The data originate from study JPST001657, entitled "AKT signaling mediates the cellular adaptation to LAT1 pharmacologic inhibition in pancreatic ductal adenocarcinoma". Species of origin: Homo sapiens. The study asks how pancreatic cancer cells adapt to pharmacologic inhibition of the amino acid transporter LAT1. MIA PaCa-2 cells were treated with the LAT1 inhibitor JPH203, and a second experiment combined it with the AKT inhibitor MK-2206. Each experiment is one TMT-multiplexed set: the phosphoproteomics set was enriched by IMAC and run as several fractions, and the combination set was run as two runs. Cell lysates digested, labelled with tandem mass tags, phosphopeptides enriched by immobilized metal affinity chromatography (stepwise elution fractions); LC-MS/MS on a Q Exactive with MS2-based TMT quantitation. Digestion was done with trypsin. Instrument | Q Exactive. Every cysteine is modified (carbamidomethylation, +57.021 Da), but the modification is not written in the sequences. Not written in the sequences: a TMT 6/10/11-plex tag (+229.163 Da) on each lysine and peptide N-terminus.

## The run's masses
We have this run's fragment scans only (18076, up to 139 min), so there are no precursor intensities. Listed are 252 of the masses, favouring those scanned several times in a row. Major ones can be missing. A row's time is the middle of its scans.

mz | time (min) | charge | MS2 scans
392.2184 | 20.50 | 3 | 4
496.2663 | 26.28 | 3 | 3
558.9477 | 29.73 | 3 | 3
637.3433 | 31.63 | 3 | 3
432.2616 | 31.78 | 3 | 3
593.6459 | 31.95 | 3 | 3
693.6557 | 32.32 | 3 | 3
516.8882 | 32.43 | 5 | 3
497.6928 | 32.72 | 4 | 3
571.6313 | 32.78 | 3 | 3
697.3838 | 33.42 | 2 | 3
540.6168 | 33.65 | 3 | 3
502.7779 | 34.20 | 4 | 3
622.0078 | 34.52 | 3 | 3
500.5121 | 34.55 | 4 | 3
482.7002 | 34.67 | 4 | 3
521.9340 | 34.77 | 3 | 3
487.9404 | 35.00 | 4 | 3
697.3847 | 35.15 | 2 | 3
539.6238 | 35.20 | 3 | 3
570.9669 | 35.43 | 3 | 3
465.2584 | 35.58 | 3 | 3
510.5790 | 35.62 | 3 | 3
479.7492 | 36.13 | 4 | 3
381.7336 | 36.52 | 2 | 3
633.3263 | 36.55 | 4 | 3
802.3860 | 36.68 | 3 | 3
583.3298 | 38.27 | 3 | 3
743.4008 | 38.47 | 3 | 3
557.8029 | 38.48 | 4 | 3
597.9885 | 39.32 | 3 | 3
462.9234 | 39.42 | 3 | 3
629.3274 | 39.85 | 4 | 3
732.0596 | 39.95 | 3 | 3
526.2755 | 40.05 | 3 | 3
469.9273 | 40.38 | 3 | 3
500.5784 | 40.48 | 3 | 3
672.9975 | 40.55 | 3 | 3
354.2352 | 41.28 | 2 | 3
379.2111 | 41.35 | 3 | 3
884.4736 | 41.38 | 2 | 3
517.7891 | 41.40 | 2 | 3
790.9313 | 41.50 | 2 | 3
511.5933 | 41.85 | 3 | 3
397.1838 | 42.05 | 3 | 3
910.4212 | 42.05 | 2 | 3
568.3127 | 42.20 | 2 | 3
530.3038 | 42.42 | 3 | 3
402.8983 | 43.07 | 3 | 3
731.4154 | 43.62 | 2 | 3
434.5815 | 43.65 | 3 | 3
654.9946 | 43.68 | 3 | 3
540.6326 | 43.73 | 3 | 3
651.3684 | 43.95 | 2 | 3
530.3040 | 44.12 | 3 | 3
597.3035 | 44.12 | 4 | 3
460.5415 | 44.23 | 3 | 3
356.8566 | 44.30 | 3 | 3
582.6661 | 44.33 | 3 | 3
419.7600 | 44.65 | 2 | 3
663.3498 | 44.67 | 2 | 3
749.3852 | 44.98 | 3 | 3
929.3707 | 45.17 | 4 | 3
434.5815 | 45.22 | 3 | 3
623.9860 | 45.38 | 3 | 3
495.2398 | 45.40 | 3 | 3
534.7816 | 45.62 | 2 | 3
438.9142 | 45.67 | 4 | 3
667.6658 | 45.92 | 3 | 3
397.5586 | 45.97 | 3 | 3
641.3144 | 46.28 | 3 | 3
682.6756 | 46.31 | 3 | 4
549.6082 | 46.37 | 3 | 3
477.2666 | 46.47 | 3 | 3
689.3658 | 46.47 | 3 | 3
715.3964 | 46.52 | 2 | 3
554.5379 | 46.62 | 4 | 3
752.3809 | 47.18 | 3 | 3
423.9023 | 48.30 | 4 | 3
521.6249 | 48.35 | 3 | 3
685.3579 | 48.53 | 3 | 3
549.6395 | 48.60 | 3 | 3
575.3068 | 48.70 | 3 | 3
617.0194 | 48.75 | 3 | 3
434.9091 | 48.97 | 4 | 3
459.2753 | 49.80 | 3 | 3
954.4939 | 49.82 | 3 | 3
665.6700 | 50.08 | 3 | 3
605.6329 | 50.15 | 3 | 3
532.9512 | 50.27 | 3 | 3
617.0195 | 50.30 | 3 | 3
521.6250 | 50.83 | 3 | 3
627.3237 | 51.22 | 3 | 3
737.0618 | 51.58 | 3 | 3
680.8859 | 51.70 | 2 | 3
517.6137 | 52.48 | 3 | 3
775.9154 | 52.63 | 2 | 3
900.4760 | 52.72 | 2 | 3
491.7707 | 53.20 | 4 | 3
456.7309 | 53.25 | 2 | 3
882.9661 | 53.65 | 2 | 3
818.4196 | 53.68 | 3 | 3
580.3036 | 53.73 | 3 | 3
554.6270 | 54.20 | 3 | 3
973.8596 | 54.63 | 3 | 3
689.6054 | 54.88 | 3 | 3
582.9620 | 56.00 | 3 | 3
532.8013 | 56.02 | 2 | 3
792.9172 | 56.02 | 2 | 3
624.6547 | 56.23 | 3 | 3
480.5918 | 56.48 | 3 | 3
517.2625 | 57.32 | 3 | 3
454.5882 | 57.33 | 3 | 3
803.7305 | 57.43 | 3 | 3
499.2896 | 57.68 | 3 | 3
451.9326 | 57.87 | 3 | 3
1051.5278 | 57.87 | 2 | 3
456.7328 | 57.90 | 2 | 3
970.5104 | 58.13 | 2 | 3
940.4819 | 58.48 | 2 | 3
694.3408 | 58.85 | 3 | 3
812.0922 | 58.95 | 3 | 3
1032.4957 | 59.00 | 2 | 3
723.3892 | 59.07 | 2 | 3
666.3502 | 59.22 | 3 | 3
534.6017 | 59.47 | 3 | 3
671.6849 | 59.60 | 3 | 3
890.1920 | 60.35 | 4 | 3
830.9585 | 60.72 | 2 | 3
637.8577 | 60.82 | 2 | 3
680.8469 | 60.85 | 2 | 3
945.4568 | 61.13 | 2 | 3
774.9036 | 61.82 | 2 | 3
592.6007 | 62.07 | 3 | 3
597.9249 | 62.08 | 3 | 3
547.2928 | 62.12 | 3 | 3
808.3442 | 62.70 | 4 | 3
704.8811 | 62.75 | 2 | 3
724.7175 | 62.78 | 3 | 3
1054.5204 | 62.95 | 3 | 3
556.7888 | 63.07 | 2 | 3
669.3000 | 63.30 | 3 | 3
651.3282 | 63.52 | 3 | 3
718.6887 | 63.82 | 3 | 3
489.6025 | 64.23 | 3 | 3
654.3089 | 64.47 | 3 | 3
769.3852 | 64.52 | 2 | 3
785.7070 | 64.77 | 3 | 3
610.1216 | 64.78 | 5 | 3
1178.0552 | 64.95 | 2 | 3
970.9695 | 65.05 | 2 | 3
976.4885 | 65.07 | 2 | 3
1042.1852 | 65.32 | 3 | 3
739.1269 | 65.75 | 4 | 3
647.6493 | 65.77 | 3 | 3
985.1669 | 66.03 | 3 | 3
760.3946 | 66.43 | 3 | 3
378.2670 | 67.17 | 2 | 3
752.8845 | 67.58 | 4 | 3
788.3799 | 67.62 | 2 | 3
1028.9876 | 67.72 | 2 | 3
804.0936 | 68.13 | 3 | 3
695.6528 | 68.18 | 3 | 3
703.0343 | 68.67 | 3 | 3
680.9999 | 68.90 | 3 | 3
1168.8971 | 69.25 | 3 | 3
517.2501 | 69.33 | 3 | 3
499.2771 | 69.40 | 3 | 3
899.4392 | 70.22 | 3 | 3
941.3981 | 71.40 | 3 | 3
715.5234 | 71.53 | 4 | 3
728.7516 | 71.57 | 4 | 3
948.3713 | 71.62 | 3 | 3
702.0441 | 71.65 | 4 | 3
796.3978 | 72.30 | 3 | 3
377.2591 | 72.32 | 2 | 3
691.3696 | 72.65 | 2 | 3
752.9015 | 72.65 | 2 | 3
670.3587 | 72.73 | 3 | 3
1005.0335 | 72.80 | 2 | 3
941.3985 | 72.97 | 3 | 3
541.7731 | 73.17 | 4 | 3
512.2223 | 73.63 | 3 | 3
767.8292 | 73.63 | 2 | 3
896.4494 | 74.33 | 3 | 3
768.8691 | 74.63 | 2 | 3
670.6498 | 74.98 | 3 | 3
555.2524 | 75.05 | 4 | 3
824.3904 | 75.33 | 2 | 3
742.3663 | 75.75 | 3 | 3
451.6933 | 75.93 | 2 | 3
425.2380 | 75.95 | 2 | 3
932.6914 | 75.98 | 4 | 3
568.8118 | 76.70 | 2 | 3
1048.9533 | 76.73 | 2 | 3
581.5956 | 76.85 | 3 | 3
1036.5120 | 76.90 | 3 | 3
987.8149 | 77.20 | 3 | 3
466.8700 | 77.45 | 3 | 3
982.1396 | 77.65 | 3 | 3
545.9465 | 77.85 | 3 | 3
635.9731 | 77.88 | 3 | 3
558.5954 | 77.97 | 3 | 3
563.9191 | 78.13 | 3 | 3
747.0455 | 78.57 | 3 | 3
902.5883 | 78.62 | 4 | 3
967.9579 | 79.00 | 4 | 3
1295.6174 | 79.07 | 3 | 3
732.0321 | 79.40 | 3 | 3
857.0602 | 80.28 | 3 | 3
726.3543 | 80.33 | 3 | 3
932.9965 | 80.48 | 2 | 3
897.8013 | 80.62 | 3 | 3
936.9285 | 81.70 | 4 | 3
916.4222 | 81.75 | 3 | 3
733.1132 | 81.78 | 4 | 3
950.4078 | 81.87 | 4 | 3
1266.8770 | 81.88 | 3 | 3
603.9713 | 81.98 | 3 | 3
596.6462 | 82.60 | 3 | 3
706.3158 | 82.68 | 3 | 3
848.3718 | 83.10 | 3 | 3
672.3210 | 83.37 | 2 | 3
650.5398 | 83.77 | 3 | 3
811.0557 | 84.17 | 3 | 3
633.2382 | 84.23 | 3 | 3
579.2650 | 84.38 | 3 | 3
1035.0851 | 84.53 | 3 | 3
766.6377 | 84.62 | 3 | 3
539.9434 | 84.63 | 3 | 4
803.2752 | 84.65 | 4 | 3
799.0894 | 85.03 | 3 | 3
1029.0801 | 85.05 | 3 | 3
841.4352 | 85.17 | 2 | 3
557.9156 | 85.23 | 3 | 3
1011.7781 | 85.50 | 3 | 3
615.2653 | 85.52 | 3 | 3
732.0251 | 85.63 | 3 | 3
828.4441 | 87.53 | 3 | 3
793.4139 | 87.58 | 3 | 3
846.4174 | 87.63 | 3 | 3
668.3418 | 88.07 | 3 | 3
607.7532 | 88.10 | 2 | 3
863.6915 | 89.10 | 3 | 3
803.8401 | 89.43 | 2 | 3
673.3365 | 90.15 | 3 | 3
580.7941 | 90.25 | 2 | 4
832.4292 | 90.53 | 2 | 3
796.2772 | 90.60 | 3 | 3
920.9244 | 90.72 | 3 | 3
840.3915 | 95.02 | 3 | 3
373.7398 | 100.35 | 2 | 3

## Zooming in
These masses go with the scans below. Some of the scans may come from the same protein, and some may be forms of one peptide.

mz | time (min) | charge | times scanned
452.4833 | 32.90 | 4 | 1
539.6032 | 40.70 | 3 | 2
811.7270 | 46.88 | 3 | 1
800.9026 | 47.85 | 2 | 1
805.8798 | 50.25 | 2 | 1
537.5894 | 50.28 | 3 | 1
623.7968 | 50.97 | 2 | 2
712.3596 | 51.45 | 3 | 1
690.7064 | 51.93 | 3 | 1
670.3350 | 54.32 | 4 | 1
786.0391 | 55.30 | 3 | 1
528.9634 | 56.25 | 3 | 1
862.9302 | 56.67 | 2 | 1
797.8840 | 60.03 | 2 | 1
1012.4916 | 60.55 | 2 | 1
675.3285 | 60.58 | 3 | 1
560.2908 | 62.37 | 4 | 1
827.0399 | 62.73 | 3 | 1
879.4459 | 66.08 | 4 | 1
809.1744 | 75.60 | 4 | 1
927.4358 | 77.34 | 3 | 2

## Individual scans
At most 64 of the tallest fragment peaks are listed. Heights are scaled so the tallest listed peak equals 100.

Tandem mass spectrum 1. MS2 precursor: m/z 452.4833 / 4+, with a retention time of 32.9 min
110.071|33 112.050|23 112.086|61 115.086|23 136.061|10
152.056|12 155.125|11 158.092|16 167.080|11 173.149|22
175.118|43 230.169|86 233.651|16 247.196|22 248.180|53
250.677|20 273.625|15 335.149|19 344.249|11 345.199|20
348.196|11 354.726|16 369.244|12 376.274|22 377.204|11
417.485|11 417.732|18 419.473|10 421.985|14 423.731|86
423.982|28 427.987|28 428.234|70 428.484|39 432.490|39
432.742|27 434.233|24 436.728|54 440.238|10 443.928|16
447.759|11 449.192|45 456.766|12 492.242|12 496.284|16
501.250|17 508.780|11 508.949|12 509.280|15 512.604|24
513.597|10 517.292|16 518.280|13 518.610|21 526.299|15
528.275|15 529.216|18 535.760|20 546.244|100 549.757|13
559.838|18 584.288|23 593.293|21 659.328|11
Interpretation: RRPS[+79.9663]EGRLPNCR (secure, 99%)
Source protein: Retinoic acid-induced protein 1 (RAI1, Q7Z5J4)
Labelled peaks:
* 112.086 = imm R-NH3
* 158.092 = y1-NH3+
* 175.118 = y1+
* 230.169 = tag ion
* 273.625 = y4++
* 335.149 = y2+
* 354.726 = b4-H3PO4++
* 427.987 = parent-H3PO4++++
* 436.728 = y7++
* 447.759 = b6-H3PO4++
* 449.192 = y3+
* 492.242 = y8-H2O++
* 501.250 = y8++
* 529.216 = y4-NH3+
* 535.760 = y9-H3PO4++
* 546.244 = y4+
* 584.288 = y10-H3PO4++
* 659.328 = y5+

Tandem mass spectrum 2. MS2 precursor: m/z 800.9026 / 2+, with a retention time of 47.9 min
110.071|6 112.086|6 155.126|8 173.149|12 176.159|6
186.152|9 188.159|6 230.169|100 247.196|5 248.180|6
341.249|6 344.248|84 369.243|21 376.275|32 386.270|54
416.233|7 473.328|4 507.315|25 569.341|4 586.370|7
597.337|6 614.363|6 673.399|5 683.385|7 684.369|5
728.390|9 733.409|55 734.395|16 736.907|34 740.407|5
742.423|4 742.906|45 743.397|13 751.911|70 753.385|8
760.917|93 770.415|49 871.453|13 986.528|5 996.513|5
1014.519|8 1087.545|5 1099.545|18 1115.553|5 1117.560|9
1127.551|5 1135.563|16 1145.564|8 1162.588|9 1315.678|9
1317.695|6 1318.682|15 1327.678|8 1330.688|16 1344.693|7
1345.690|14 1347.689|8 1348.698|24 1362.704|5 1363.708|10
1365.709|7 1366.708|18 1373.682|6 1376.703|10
Interpretation: RPMSS[+79.9663]PEMK (probable, 95%)
Source protein: Host cell factor 1 (HCFC1, P51610)
Labelled peaks:
* 112.086 = imm R-NH3
* 230.169 = tag ion
* 376.275 = y1+
* 386.270 = b1+
* 507.315 = y2+
* 586.370 = a3+
* 597.337 = b3-NH3+
* 614.363 = b3+
* 683.385 = b4-H2O+
* 684.369 = b4-NH3+
* 733.409 = y4+
* 751.911 = parent-H3PO4++
* 770.415 = b5-H3PO4+
* 996.513 = b7-H3PO4+
* 1117.560 = y8-H3PO4+
* 1127.551 = b8-H3PO4+

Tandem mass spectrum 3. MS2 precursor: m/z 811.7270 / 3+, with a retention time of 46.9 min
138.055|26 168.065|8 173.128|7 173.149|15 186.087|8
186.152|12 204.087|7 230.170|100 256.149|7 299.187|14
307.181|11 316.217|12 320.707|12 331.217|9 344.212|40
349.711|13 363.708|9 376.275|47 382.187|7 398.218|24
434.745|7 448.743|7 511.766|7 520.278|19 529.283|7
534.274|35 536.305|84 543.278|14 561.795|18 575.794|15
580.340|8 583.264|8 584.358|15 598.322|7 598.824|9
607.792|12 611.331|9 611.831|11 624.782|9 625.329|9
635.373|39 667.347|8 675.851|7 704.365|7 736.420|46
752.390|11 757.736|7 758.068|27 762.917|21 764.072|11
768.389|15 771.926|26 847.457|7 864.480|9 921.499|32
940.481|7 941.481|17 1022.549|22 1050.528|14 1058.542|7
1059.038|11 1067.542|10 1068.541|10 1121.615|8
Interpretation: NPRES[+79.9663]TGNM[+15.9949]VTGQTVCK (probable, 95%); else NPREST[+79.9663]GNM[+15.9949]VTGQTVCK (outside chance, 5%)
The peaks do not settle the modification site.
Source protein: Condensin complex subunit 1 (NCAPD2, Q15021)
Labelled peaks (top candidate):
* 186.087 = int. GQ
* 230.170 = tag ion
* 299.187 = b3++
* 316.217 = a1+
* 344.212 = b1+
* 363.708 = b4++
* 376.275 = y1+
* 398.218 = b5-H3PO4++
* 448.743 = b6-H3PO4++
* 534.274 = b8-H3PO4++
* 536.305 = y2+
* 580.340 = b3-NH3+
* 583.264 = b8++
* 607.792 = b9-H3PO4++
* 635.373 = y3+
* 736.420 = y4+
* 847.457 = y5-NH3+
* 864.480 = y5+
* 921.499 = y6+
* 1022.549 = y7+
* 1067.542 = b8-H3PO4+
* 1068.541 = b8-H3PO4+ iso1
* 1121.615 = y8+

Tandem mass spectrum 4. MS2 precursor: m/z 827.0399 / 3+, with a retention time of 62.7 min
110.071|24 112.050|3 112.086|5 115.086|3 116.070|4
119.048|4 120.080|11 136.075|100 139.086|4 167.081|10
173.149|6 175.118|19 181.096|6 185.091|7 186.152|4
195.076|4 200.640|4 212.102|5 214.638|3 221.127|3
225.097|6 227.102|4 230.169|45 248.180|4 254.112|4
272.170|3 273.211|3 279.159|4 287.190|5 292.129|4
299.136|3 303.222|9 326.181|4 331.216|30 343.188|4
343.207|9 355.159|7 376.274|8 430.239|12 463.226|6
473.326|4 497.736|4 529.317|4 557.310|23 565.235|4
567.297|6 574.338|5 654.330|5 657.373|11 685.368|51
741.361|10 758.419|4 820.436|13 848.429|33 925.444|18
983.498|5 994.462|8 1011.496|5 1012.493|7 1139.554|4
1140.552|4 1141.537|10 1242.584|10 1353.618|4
Interpretation: TPEQYYQTFS[+79.9663]PSSSHSPAR (secure, 99%)
Source protein: Retinoic acid-induced protein 1 (RAI1, Q7Z5J4)
Labelled peaks:
* 110.071 = imm H
* 112.086 = imm R-NH3
* 120.080 = imm F
* 136.075 = imm Y
* 167.081 = int. PS-H2O
* 175.118 = y1+
* 185.091 = int. PS
* 225.097 = int. SH
* 227.102 = int. PE
* 230.169 = tag ion
* 292.129 = int. QY
* 303.222 = a1+
* 326.181 = y3-NH3+
* 331.216 = b1+
* 343.207 = y3+
* 355.159 = int. PEQ
* 430.239 = y4+
* 463.226 = y9++
* 497.736 = y10-H3PO4++
* 529.317 = a3+
* 557.310 = b3+
* 567.297 = y5+
* 654.330 = y6+
* 657.373 = a4+
* 685.368 = b4+
* 741.361 = y7+
* 820.436 = a5+
* 848.429 = b5+
* 925.444 = y9+
* 983.498 = a6+
* 994.462 = b6-NH3+
* 1011.496 = b6+
* 1139.554 = b7+
* 1140.552 = b7+ iso1
* 1141.537 = y11-H3PO4+
* 1242.584 = y12-H3PO4+

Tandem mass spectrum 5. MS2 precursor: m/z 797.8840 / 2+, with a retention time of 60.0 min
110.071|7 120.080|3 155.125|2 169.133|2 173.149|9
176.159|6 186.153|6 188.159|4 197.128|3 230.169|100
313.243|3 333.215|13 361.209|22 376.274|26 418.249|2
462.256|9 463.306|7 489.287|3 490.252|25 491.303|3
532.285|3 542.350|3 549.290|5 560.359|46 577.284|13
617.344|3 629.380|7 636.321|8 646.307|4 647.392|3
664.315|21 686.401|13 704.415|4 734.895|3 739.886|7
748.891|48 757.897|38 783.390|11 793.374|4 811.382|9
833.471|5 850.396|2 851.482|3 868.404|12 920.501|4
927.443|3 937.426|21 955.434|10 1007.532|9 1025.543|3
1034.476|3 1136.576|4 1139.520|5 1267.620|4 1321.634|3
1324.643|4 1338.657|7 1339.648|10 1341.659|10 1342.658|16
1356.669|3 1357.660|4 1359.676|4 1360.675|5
Interpretation: MESSFGS[+79.9663]PSK (secure, 99%)
Source protein: Activating transcription factor 7-interacting protein 1 (ATF7IP, Q6VMQ6)
Labelled peaks:
* 120.080 = imm F
* 230.169 = tag ion
* 333.215 = a1+
* 361.209 = b1+
* 376.274 = y1+
* 462.256 = a2+
* 463.306 = y2+
* 490.252 = b2+
* 542.350 = y3-H2O+
* 549.290 = a3+
* 560.359 = y3+
* 577.284 = b3+
* 629.380 = y4-H3PO4+
* 636.321 = a4+
* 646.307 = b4-H2O+
* 664.315 = b4+
* 686.401 = y5-H3PO4+
* 748.891 = parent-H3PO4++
* 783.390 = a5+
* 793.374 = b5-H2O+
* 811.382 = b5+
* 833.471 = y6-H3PO4+
* 850.396 = b6-H2O+
* 868.404 = b6+
* 920.501 = y7-H3PO4+
* 937.426 = b7-H3PO4+
* 1007.532 = y8-H3PO4+
* 1034.476 = b8-H3PO4+
* 1136.576 = y9-H3PO4+

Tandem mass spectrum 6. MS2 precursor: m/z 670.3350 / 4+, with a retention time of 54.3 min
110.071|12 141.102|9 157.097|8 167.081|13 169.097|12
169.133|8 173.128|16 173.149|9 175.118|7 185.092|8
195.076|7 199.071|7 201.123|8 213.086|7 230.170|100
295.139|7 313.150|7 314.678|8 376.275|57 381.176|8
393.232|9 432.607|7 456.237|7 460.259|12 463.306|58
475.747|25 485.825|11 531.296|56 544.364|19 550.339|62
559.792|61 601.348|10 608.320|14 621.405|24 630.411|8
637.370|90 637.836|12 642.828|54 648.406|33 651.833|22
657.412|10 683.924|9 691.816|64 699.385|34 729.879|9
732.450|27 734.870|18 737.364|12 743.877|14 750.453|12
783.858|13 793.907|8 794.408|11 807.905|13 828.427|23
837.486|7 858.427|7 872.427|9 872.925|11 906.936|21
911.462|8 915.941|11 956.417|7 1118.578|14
Interpretation: YNTEGRVS[+79.9663]PSPSQESLSSSK (secure, 98%)
Source protein: WD repeat-containing protein 44 (WDR44, Q5JSH3)
Labelled peaks:
* 157.097 = int. PS-CO
* 167.081 = int. PS-H2O
* 173.128 = int. SL-CO
* 185.092 = int. PS
* 201.123 = int. SL
* 230.170 = tag ion
* 295.139 = int. PSQ-H2O
* 313.150 = int. PSQ
* 376.275 = y1+
* 393.232 = b1+
* 463.306 = y2+
* 475.747 = b6++
* 550.339 = y3+
* 559.792 = b8-H3PO4++
* 608.320 = b3+
* 637.370 = y4+
* 651.833 = b10-H3PO4++
* 691.816 = b10-H2O++
* 732.450 = y5-H2O+
* 737.364 = b4+
* 743.877 = b12-H3PO4++
* 750.453 = y5+
* 783.858 = b12-H2O++
* 807.905 = b13-H3PO4++
* 837.486 = y6+
* 872.427 = b14-H3PO4++
* 872.925 = b14-H3PO4++ iso1
* 915.941 = b15-H3PO4++
* 956.417 = b15-NH3++
* 1118.578 = b8-H3PO4+

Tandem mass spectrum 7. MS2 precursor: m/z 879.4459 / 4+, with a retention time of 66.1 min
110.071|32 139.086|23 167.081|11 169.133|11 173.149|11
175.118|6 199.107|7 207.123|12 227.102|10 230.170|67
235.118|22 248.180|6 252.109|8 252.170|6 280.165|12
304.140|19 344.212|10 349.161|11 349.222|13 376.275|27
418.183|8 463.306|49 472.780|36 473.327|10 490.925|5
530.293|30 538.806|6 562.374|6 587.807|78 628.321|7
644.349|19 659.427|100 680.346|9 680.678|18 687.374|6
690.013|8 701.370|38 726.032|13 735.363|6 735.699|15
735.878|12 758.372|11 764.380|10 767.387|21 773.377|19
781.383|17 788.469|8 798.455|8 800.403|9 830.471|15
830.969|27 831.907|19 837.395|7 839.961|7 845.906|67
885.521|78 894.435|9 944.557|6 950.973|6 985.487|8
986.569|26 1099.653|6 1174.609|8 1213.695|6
Interpretation: NKQDDDLNCEPLS[+79.9663]PHNITPEPVSK (secure, 99%)
Source protein: Activating transcription factor 7-interacting protein 1 (ATF7IP, Q6VMQ6)
Labelled peaks:
* 110.071 = imm H
* 199.107 = int. TP
* 207.123 = int. PH-CO
* 227.102 = int. EP
* 230.170 = tag ion
* 235.118 = int. PH
* 252.109 = int. HN
* 344.212 = b1+
* 349.161 = int. PHN
* 376.275 = y1+
* 463.306 = y2+
* 472.780 = b4++
* 530.293 = b5++
* 562.374 = y3+
* 587.807 = b6++
* 644.349 = b7++
* 659.427 = y4+
* 701.370 = b8++
* 781.383 = b9++
* 788.469 = y5+
* 837.395 = b10-NH3++
* 845.906 = b10++
* 885.521 = y6+
* 894.435 = b11++
* 944.557 = b4+
* 950.973 = b12++
* 985.487 = b13-H3PO4++
* 986.569 = y7+
* 1099.653 = y8+
* 1174.609 = b6+
* 1213.695 = y9+

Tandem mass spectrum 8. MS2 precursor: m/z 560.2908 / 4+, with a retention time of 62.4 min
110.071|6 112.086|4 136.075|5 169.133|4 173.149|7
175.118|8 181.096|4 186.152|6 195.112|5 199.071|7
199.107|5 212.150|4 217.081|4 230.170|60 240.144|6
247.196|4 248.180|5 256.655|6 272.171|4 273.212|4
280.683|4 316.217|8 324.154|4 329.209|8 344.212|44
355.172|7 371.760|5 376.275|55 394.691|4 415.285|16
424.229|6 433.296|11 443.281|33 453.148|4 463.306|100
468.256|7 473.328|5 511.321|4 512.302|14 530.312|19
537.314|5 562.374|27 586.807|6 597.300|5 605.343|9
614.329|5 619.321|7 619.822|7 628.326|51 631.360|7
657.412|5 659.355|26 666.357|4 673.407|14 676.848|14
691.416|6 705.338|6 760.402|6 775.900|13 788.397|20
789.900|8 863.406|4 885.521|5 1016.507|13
Interpretation: NVSEELDRT[+79.9663]PPEVSK (secure, 99%)
Source protein: Splicing factor 3B subunit 3 (SF3B3, Q15393)
Labelled peaks:
* 112.086 = imm R-NH3
* 195.112 = int. PP
* 199.071 = int. SE-H2O
* 217.081 = int. SE
* 230.170 = tag ion
* 316.217 = a1+
* 324.154 = int. PPE
* 344.212 = b1+
* 376.275 = y1+
* 415.285 = a2+
* 443.281 = b2+
* 453.148 = int. DRT[+79.9663]
* 463.306 = y2+
* 512.302 = b3-H2O+
* 530.312 = b3+
* 562.374 = y3+
* 586.807 = b8++
* 628.326 = b9-H3PO4++
* 631.360 = a4+
* 659.355 = b4+
* 673.407 = y4-H2O+
* 676.848 = b10-H3PO4++
* 691.416 = y4+
* 760.402 = a5+
* 788.397 = b5+
* 789.900 = b12-H3PO4++
* 885.521 = y6+
* 1016.507 = b7+

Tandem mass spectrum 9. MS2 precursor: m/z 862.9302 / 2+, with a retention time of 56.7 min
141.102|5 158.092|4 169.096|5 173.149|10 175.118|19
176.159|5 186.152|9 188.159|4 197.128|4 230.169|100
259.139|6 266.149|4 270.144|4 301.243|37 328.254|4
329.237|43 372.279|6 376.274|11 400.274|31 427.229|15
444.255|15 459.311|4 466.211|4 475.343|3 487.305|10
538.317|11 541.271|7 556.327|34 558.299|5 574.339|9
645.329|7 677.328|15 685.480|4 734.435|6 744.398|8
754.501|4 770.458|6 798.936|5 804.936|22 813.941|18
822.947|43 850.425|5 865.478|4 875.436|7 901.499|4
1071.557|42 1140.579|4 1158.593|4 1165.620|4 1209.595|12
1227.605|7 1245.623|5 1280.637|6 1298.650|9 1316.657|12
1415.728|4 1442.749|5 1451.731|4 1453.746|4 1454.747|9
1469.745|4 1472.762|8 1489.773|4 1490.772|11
Interpretation: VASS[+79.9663]PVMVSNPATR (secure, 98%)
Source protein: Host cell factor 1 (HCFC1, P51610)
Labelled peaks:
* 141.102 = int. PA-CO
* 158.092 = y1-NH3+
* 169.096 = int. PA
* 175.118 = y1+
* 197.128 = int. PV
* 230.169 = tag ion
* 259.139 = y2-NH3+
* 270.144 = int. PAT
* 301.243 = a1+
* 329.237 = b1+
* 372.279 = a2+
* 400.274 = b2+
* 427.229 = y4-NH3+
* 444.255 = y4+
* 459.311 = a3+
* 487.305 = b3+
* 541.271 = y5-NH3+
* 556.327 = b4-H3PO4+
* 558.299 = y5+
* 645.329 = y6+
* 744.398 = y7+
* 813.941 = parent-H3PO4++
* 850.425 = b6+
* 875.436 = y8+
* 1071.557 = y10+
* 1140.579 = y11-H3PO4+
* 1227.605 = y12-H3PO4+
* 1298.650 = y13-H3PO4+

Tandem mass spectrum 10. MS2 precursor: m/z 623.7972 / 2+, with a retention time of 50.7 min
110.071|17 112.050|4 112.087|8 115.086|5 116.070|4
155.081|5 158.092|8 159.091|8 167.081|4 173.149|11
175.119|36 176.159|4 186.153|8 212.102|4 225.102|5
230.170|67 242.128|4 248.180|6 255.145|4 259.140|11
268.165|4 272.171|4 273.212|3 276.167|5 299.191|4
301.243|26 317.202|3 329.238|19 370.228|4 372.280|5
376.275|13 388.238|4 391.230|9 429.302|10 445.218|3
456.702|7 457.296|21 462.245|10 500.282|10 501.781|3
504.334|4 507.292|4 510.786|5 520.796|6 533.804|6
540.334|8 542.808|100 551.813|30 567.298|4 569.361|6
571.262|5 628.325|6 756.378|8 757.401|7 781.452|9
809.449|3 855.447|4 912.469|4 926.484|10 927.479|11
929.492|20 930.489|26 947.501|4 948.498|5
Interpretation: VQM[+15.9949]T[+79.9663]WTR (secure, 98%)
Source protein: Solute carrier family 12 member 7 (SLC12A7, Q9Y666)
Labelled peaks:
* 112.087 = imm R-NH3
* 158.092 = y1-NH3+
* 159.091 = imm W
* 175.119 = y1+
* 230.170 = tag ion
* 259.140 = y2-NH3+
* 276.167 = y2+
* 301.243 = a1+
* 329.238 = b1+
* 429.302 = a2+
* 445.218 = y3-NH3+
* 457.296 = b2+
* 462.245 = y3+
* 540.334 = b3-CH4SO+

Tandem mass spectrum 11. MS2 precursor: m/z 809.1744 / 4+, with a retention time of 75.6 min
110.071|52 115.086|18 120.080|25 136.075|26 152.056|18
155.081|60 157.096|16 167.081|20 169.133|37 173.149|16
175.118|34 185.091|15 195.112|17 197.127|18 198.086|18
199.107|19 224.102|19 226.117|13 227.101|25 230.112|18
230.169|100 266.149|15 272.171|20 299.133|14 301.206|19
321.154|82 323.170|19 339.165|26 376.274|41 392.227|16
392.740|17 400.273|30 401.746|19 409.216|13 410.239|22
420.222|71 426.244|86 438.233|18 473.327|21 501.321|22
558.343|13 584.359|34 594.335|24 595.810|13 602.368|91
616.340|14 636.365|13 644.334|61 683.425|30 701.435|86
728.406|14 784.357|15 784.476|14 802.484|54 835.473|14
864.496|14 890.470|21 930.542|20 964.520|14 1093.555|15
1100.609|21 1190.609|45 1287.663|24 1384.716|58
Interpretation: AVTTVTQSTPVPGPSVPPPEELQVS[+79.9663]PGPR (secure, 99%)
Source protein: Host cell factor 1 (HCFC1, P51610)
Labelled peaks:
* 155.081 = int. PG
* 157.096 = int. PS-CO
* 167.081 = int. PS-H2O
* 169.133 = int. PV-CO
* 175.118 = y1+
* 185.091 = int. PS
* 195.112 = int. PP
* 197.127 = int. PV
* 199.107 = int. TP
* 227.101 = int. PE
* 230.112 = int. TQ
* 230.169 = tag ion
* 272.171 = y2+
* 301.206 = b1+
* 339.165 = int. PGPS
* 400.273 = b2+
* 409.216 = y4-NH3+
* 426.244 = y4+
* 438.233 = int. PGPSV
* 473.327 = a3+
* 501.321 = b3+
* 584.359 = b4-H2O+
* 594.335 = y6-H3PO4+
* 595.810 = y11-H3PO4++
* 602.368 = b4+
* 644.334 = y12-H3PO4++
* 683.425 = b5-H2O+
* 701.435 = b5+
* 784.476 = b6-H2O+
* 802.484 = b6+
* 835.473 = y8-H3PO4+
* 930.542 = b7+
* 964.520 = y9-H3PO4+
* 1093.555 = y10-H3PO4+
* 1100.609 = b9-H2O+
* 1190.609 = y11-H3PO4+
* 1287.663 = y12-H3PO4+
* 1384.716 = y13-H3PO4+

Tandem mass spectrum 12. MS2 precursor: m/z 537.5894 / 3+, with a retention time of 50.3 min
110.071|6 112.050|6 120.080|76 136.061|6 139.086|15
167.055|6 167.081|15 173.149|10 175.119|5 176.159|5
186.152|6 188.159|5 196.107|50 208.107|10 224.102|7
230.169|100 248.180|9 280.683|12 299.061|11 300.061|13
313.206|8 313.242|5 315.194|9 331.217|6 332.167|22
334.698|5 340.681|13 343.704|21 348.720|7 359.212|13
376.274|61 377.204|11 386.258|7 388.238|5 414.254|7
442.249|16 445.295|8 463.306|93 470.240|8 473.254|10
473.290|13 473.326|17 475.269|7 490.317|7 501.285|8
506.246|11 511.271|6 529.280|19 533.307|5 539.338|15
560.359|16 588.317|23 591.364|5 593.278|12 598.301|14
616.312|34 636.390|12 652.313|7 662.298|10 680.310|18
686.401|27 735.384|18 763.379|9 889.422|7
Against scan 5, the neutral mass is about 15.99 Da heavier. Recurring here: scan 5's y1+, y2+ and y3+. Shifted by that mass: scan 5's b1+ to 377.204, b2+ to 506.246, b3+ to 593.278, b4+ to 680.310.
Interpretation: M[+15.9949]ESSFGS[+79.9663]PSK (secure, 99%)
Source protein: Activating transcription factor 7-interacting protein 1 (ATF7IP, Q6VMQ6)
Labelled peaks:
* 120.080 = imm F
* 230.169 = tag ion
* 280.683 = y3++
* 315.194 = y4-H3PO4++
* 343.704 = y5-H3PO4++
* 376.274 = y1+
* 377.204 = b1+
* 442.249 = b2-CH4SO+
* 445.295 = y2-H2O+
* 463.306 = y2+
* 506.246 = b2+
* 529.280 = b3-CH4SO+
* 560.359 = y3+
* 593.278 = b3+
* 616.312 = b4-CH4SO+
* 652.313 = a4+
* 662.298 = b4-H2O+
* 680.310 = b4+
* 686.401 = y5-H3PO4+
* 763.379 = b5-CH4SO+

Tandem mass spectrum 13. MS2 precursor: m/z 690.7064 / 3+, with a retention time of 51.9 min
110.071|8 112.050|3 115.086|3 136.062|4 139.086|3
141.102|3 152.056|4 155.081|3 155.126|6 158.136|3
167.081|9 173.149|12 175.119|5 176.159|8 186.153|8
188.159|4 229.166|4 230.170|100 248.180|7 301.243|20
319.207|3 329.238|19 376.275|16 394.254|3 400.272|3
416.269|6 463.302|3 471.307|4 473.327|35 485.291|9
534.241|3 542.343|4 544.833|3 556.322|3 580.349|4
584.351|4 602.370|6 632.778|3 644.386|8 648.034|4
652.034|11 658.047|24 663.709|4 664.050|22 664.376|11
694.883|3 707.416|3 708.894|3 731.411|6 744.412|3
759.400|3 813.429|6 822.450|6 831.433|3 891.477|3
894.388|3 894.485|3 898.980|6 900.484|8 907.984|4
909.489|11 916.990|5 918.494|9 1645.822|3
Interpretation: VSS[+79.9663]AEGAAKEEPK (secure, 98%)
Source protein: Non-histone chromosomal protein HMG-14 (HMGN1, P05114)
Labelled peaks:
* 230.170 = tag ion
* 301.243 = a1+
* 329.238 = b1+
* 376.275 = y1+
* 416.269 = b2+
* 473.327 = y2+
* 485.291 = b3-H3PO4+
* 544.833 = y5++
* 556.322 = b4-H3PO4+
* 602.370 = y3+
* 644.386 = y8++
* 658.047 = parent-H3PO4+++
* 731.411 = y4+
* 813.429 = b7-H3PO4+
* 822.450 = y12-H3PO4++

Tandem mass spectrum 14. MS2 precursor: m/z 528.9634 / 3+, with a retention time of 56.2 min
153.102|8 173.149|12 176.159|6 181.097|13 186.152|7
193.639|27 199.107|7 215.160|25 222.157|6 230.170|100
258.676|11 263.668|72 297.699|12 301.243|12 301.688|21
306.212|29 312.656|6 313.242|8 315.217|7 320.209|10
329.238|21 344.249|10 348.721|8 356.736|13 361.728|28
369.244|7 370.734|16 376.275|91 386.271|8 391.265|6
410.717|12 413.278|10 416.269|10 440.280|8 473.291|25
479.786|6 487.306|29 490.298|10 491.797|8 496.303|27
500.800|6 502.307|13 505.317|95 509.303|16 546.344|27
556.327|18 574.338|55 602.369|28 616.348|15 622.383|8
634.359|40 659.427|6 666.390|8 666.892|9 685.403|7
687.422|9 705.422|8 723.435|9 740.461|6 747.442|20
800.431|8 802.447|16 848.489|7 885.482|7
Interpretation: RAS[+79.9663]LTLEEK (secure, 99%)
Source protein: SCY1-like protein 2 (SCYL2, Q6P3W7)
Labelled peaks:
* 193.639 = b1++
* 230.170 = tag ion
* 263.668 = b3-H3PO4++
* 312.656 = b3++
* 320.209 = b4-H3PO4++
* 370.734 = b5-H3PO4++
* 376.275 = y1+
* 386.271 = b1+
* 410.717 = b5-H2O++
* 440.280 = b2-NH3+
* 487.306 = y2-H2O+
* 491.797 = b7-H3PO4++
* 496.303 = parent-H3PO4+++
* 505.317 = y2+
* 616.348 = y3-H2O+
* 634.359 = y3+
* 740.461 = b5-H3PO4+
* 747.442 = y4+
* 848.489 = y5+

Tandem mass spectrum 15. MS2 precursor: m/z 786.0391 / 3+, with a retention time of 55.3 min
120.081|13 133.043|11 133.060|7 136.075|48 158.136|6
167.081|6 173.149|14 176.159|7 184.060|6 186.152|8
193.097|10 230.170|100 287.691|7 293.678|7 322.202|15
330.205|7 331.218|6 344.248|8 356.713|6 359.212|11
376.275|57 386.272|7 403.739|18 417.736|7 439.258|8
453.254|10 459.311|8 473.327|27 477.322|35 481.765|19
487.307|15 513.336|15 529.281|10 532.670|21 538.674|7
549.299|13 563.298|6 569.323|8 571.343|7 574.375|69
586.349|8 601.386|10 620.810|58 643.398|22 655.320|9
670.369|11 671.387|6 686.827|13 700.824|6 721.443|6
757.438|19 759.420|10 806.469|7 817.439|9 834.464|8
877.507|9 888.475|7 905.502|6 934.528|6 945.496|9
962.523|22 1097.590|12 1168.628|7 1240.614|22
Interpretation: RAETFAGYDCTNS[+79.9663]PTK (secure, 99%)
Source protein: Rho guanine nucleotide exchange factor 18 (ARHGEF18, Q6ZSZ5)
Labelled peaks:
* 120.081 = imm F
* 133.043 = imm C(cam)
* 136.075 = imm Y
* 230.170 = tag ion
* 287.691 = y3++
* 293.678 = b3++
* 322.202 = y4-H3PO4++
* 376.275 = y1+
* 386.272 = b1+
* 417.736 = b5++
* 453.254 = b6++
* 459.311 = y2-H2O+
* 477.322 = y2+
* 481.765 = b7++
* 563.298 = b8++
* 569.323 = b3-NH3+
* 574.375 = y3+
* 586.349 = b3+
* 620.810 = b9++
* 643.398 = y4-H3PO4+
* 670.369 = b4-NH3+
* 700.824 = b10++
* 757.438 = y5-H3PO4+
* 806.469 = a5+
* 817.439 = b5-NH3+
* 834.464 = b5+
* 877.507 = a6+
* 888.475 = b6-NH3+
* 905.502 = b6+
* 934.528 = a7+
* 945.496 = b7-NH3+
* 962.523 = b7+
* 1240.614 = b9+

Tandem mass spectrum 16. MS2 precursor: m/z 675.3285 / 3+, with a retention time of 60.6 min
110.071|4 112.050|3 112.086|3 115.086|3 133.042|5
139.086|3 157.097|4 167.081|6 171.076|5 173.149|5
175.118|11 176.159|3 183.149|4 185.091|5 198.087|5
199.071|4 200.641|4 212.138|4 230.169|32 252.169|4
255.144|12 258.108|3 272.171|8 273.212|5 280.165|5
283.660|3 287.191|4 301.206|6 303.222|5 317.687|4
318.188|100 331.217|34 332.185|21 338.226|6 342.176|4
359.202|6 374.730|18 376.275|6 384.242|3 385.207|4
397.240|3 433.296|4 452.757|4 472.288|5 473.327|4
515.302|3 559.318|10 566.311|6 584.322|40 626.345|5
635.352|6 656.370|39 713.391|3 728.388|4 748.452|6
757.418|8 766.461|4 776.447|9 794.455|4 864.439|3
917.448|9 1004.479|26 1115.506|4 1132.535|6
Interpretation: TPSS[+79.9663]PLQSCTPSLSPR (secure, 98%)
Source protein: Adrenocortical dysplasia protein homolog (ACD, Q96AP0)
Labelled peaks:
* 112.086 = imm R-NH3
* 133.042 = imm C(cam)
* 157.097 = int. PS-CO
* 167.081 = int. PS-H2O
* 175.118 = y1+
* 185.091 = int. PS
* 230.169 = tag ion
* 255.144 = y2-NH3+
* 272.171 = y2+
* 280.165 = y5++
* 303.222 = a1+
* 331.217 = b1+
* 342.176 = y3-NH3+
* 359.202 = y3+
* 385.207 = int. PSLS
* 472.288 = y4+
* 515.302 = b3+
* 559.318 = y5+
* 584.322 = b4-H3PO4+
* 656.370 = y6+
* 757.418 = y7+
* 794.455 = b6-H3PO4+
* 917.448 = y8+
* 1004.479 = y9+
* 1115.506 = y10-NH3+
* 1132.535 = y10+

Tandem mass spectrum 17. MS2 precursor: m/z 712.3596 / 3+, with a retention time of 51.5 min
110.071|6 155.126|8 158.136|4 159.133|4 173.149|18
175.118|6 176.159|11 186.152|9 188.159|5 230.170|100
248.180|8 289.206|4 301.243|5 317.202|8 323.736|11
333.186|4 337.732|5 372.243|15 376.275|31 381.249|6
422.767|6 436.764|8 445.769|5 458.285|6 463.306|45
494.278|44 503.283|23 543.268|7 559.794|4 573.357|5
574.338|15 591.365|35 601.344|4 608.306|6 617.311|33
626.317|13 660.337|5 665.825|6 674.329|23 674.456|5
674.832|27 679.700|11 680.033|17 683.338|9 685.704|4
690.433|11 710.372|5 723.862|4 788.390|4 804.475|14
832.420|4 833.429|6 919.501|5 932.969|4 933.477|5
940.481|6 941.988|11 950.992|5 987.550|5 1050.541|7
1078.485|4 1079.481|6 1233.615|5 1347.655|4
Interpretation: SKS[+79.9663]EDMDNVQSK (secure, 99%)
Source protein: Activating transcription factor 7-interacting protein 1 (ATF7IP, Q6VMQ6)
Labelled peaks:
* 230.170 = tag ion
* 289.206 = a1+
* 317.202 = b1+
* 337.732 = b2++
* 372.243 = b3-H3PO4++
* 376.275 = y1+
* 436.764 = b4-H3PO4++
* 463.306 = y2+
* 494.278 = b5-H3PO4++
* 543.268 = b5++
* 559.794 = b6-H3PO4++
* 573.357 = y3-H2O+
* 574.338 = y3-NH3+
* 591.365 = y3+
* 617.311 = b7-H3PO4++
* 674.329 = b8-H3PO4++
* 674.456 = b2+
* 674.832 = b8-H3PO4++ iso1
* 679.700 = parent-H3PO4+++
* 680.033 = parent-H3PO4+++ iso1
* 690.433 = y4+
* 723.862 = b9-H3PO4++
* 804.475 = y5+
* 919.501 = y6+
* 987.550 = b5-H3PO4+
* 1050.541 = y7+
* 1233.615 = b7-H3PO4+
* 1347.655 = b8-H3PO4+

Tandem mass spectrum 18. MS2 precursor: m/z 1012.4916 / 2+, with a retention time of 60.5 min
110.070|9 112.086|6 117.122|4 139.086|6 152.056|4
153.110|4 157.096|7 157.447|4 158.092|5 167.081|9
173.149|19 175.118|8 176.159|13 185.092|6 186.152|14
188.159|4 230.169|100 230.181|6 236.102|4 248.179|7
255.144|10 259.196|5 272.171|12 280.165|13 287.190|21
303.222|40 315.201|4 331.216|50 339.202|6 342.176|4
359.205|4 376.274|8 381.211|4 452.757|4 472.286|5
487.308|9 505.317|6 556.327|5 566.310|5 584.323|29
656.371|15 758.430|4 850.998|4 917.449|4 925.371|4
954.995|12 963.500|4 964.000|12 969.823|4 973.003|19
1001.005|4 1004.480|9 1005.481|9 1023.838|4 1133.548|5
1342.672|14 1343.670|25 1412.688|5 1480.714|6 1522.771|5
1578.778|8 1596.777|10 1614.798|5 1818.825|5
Same neutral mass as scan 16, at another charge and at about the same time. Recurring here: that scan's b1+, y1+, y2+, y3+, y4+, y6+, y8+ and y9+.
Interpretation: TPSS[+79.9663]PLQSCTPSLSPR (probable, 85%); else TPS[+79.9663]SPLQSCTPSLSPR (outside chance, 15%)
The peaks do not settle the modification site.
Source protein: Adrenocortical dysplasia protein homolog (ACD, Q96AP0)
Labelled peaks (top candidate):
* 112.086 = imm R-NH3
* 158.092 = y1-NH3+
* 175.118 = y1+
* 230.169 = tag ion
* 255.144 = y2-NH3+
* 272.171 = y2+
* 303.222 = a1+
* 331.216 = b1+
* 339.202 = int. PLQ
* 342.176 = y3-NH3+
* 359.205 = y3+
* 472.286 = y4+
* 487.308 = a3+
* 584.323 = b4-H3PO4+
* 656.371 = y6+
* 917.449 = y8+
* 963.500 = parent-H3PO4++
* 1004.480 = y9+
* 1005.481 = y9+ iso1
* 1342.672 = y12+

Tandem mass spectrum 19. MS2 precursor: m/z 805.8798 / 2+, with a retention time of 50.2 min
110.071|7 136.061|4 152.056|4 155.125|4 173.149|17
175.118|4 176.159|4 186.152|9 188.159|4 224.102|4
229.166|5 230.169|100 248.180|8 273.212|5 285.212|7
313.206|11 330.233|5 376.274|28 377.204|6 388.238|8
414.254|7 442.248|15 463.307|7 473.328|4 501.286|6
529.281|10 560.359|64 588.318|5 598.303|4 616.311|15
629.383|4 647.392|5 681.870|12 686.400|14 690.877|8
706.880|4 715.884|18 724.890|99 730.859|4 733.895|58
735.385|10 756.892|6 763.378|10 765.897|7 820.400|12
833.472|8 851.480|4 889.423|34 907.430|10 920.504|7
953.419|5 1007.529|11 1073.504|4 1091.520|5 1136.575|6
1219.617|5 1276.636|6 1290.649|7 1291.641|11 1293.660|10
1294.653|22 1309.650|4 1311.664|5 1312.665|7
Same neutral mass as scan 12, in a different charge state and at about the same time. Recurring here: that scan's b1+, y1+, y2+ and y3+.
Interpretation: M[+15.9949]ESSFGS[+79.9663]PSK (uncertain, 60%); else M[+15.9949]ESS[+79.9663]FGSPSK (outside chance, 30%); else M[+15.9949]ES[+79.9663]SFGSPSK (outside chance, 5%)
The peaks do not settle the modification site.
Source protein: Activating transcription factor 7-interacting protein 1 (ATF7IP, Q6VMQ6)
Labelled peaks (top candidate):
* 230.169 = tag ion
* 376.274 = y1+
* 377.204 = b1+
* 442.248 = b2-CH4SO+
* 463.307 = y2+
* 529.281 = b3-CH4SO+
* 560.359 = y3+
* 616.311 = b4-CH4SO+
* 629.383 = y4-H3PO4+
* 686.400 = y5-H3PO4+
* 756.892 = parent-H3PO4++
* 763.378 = b5-CH4SO+
* 820.400 = b6-CH4SO+
* 833.472 = y6-H3PO4+
* 920.504 = y7-H3PO4+
* 953.419 = b7-H3PO4+
* 1007.529 = y8-H3PO4+
* 1136.575 = y9-H3PO4+

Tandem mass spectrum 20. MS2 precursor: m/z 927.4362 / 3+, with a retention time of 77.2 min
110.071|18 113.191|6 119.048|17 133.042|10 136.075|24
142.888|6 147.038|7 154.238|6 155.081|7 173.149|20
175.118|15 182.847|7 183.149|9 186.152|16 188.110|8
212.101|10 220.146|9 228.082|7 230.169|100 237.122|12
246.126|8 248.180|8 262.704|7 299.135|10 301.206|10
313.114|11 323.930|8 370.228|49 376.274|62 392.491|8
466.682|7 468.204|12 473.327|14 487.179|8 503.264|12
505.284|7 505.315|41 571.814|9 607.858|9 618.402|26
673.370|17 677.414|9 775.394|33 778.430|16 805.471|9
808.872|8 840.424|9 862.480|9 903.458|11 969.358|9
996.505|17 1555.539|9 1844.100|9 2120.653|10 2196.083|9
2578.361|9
Interpretation: AS[+79.9663]PPLQDSASQTYESMCLEK (probable, 90%)
Source protein: Transcription regulator protein BACH1 (BACH1, O14867)
Labelled peaks:
* 133.042 = imm C(cam)
* 136.075 = imm Y
* 230.169 = tag ion
* 301.206 = b1+
* 370.228 = b2-H3PO4+
* 376.274 = y1+
* 468.204 = b2+
* 505.315 = y2+
* 618.402 = y3+
* 677.414 = b5-H3PO4+
* 775.394 = b5+
* 778.430 = y4+
* 805.471 = b6-H3PO4+
* 903.458 = b6+
* 996.505 = y6+

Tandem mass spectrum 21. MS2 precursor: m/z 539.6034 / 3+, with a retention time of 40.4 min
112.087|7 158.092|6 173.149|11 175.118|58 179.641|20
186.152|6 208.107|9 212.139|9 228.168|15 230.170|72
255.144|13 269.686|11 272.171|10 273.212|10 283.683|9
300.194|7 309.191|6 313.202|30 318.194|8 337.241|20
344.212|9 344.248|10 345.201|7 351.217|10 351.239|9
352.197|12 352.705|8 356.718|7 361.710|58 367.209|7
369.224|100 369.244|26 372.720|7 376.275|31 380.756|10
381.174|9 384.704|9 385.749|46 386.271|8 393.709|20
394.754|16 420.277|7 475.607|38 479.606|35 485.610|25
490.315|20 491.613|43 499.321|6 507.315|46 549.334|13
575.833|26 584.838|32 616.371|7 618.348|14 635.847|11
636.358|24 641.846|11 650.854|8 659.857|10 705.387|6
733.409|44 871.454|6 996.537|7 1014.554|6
Against scan 2, the neutral mass is about 16.00 Da heavier. The peaks in common include that scan's b1+, y1+, y2+ and y4+.
Interpretation: RPM[+15.9949]SS[+79.9663]PEMK (favoured, 80%); else RPM[+15.9949]S[+79.9663]SPEMK (outside chance, 20%)
The peaks do not settle the modification site.
Source protein: Host cell factor 1 (HCFC1, P51610)
Labelled peaks (top candidate):
* 112.087 = imm R-NH3
* 230.170 = tag ion
* 367.209 = y4++
* 376.275 = y1+
* 386.271 = b1+
* 393.709 = b5-H3PO4++
* 507.315 = y2+
* 618.348 = y3-H2O+
* 636.358 = y3+
* 733.409 = y4+

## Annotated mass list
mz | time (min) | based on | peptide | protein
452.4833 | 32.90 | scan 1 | RRPS[+79.9663]EGRLPNCR | RAI1
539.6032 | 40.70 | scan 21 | RPM[+15.9949]SS[+79.9663]PEMK (site uncertain) | HCFC1
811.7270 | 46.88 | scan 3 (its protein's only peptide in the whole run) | NPRES[+79.9663]TGNM[+15.9949]VTGQTVCK (site uncertain) | NCAPD2 (rests on one peptide)
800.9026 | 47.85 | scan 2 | RPMSS[+79.9663]PEMK | HCFC1
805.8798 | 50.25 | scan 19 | M[+15.9949]ESSFGS[+79.9663]PSK (site uncertain) | ATF7IP
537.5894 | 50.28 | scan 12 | M[+15.9949]ESSFGS[+79.9663]PSK | ATF7IP
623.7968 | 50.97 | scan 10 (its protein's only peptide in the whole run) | VQM[+15.9949]T[+79.9663]WTR | SLC12A7 (rests on one peptide)
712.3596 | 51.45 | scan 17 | SKS[+79.9663]EDMDNVQSK | ATF7IP
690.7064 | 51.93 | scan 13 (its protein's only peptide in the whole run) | VSS[+79.9663]AEGAAKEEPK | HMGN1 (rests on one peptide)
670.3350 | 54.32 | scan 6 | YNTEGRVS[+79.9663]PSPSQESLSSSK | WDR44
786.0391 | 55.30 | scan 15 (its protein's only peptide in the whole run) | RAETFAGYDCTNS[+79.9663]PTK | ARHGEF18 (rests on one peptide)
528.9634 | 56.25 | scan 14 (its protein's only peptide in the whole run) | RAS[+79.9663]LTLEEK | SCYL2 (rests on one peptide)
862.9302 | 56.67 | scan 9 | VASS[+79.9663]PVMVSNPATR | HCFC1
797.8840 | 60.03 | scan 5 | MESSFGS[+79.9663]PSK | ATF7IP
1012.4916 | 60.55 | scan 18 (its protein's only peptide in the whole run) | TPSS[+79.9663]PLQSCTPSLSPR (site uncertain) | ACD (rests on one peptide)
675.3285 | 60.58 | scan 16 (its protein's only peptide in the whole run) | TPSS[+79.9663]PLQSCTPSLSPR | ACD (rests on one peptide)
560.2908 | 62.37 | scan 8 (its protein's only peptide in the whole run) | NVSEELDRT[+79.9663]PPEVSK | SF3B3 (rests on one peptide)
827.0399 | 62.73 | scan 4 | TPEQYYQTFS[+79.9663]PSSSHSPAR | RAI1
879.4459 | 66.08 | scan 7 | NKQDDDLNCEPLS[+79.9663]PHNITPEPVSK | ATF7IP
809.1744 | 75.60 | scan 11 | AVTTVTQSTPVPGPSVPPPEELQVS[+79.9663]PGPR | HCFC1
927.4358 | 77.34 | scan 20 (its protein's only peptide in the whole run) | AS[+79.9663]PPLQDSASQTYESMCLEK | BACH1 (rests on one peptide)

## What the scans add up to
- Scans 1 and 4: 2 peptides of Retinoic acid-induced protein 1 (RAI1, Q7Z5J4). These scans cover residues 330-348 and 1161-1172 of its 1906 residues.
- Scans 2, 9, 11 and 21: 3 peptides of Host cell factor 1 (HCFC1, P51610). These scans cover residues 595-608, 1483-1511 and 2016-2024 of its 2035 residues.
- Scans 5, 7, 12, 17 and 19: 3 peptides of Activating transcription factor 7-interacting protein 1 (ATF7IP, Q6VMQ6). These scans cover residues 101-124, 471-480 and 557-568 of its 1270 residues.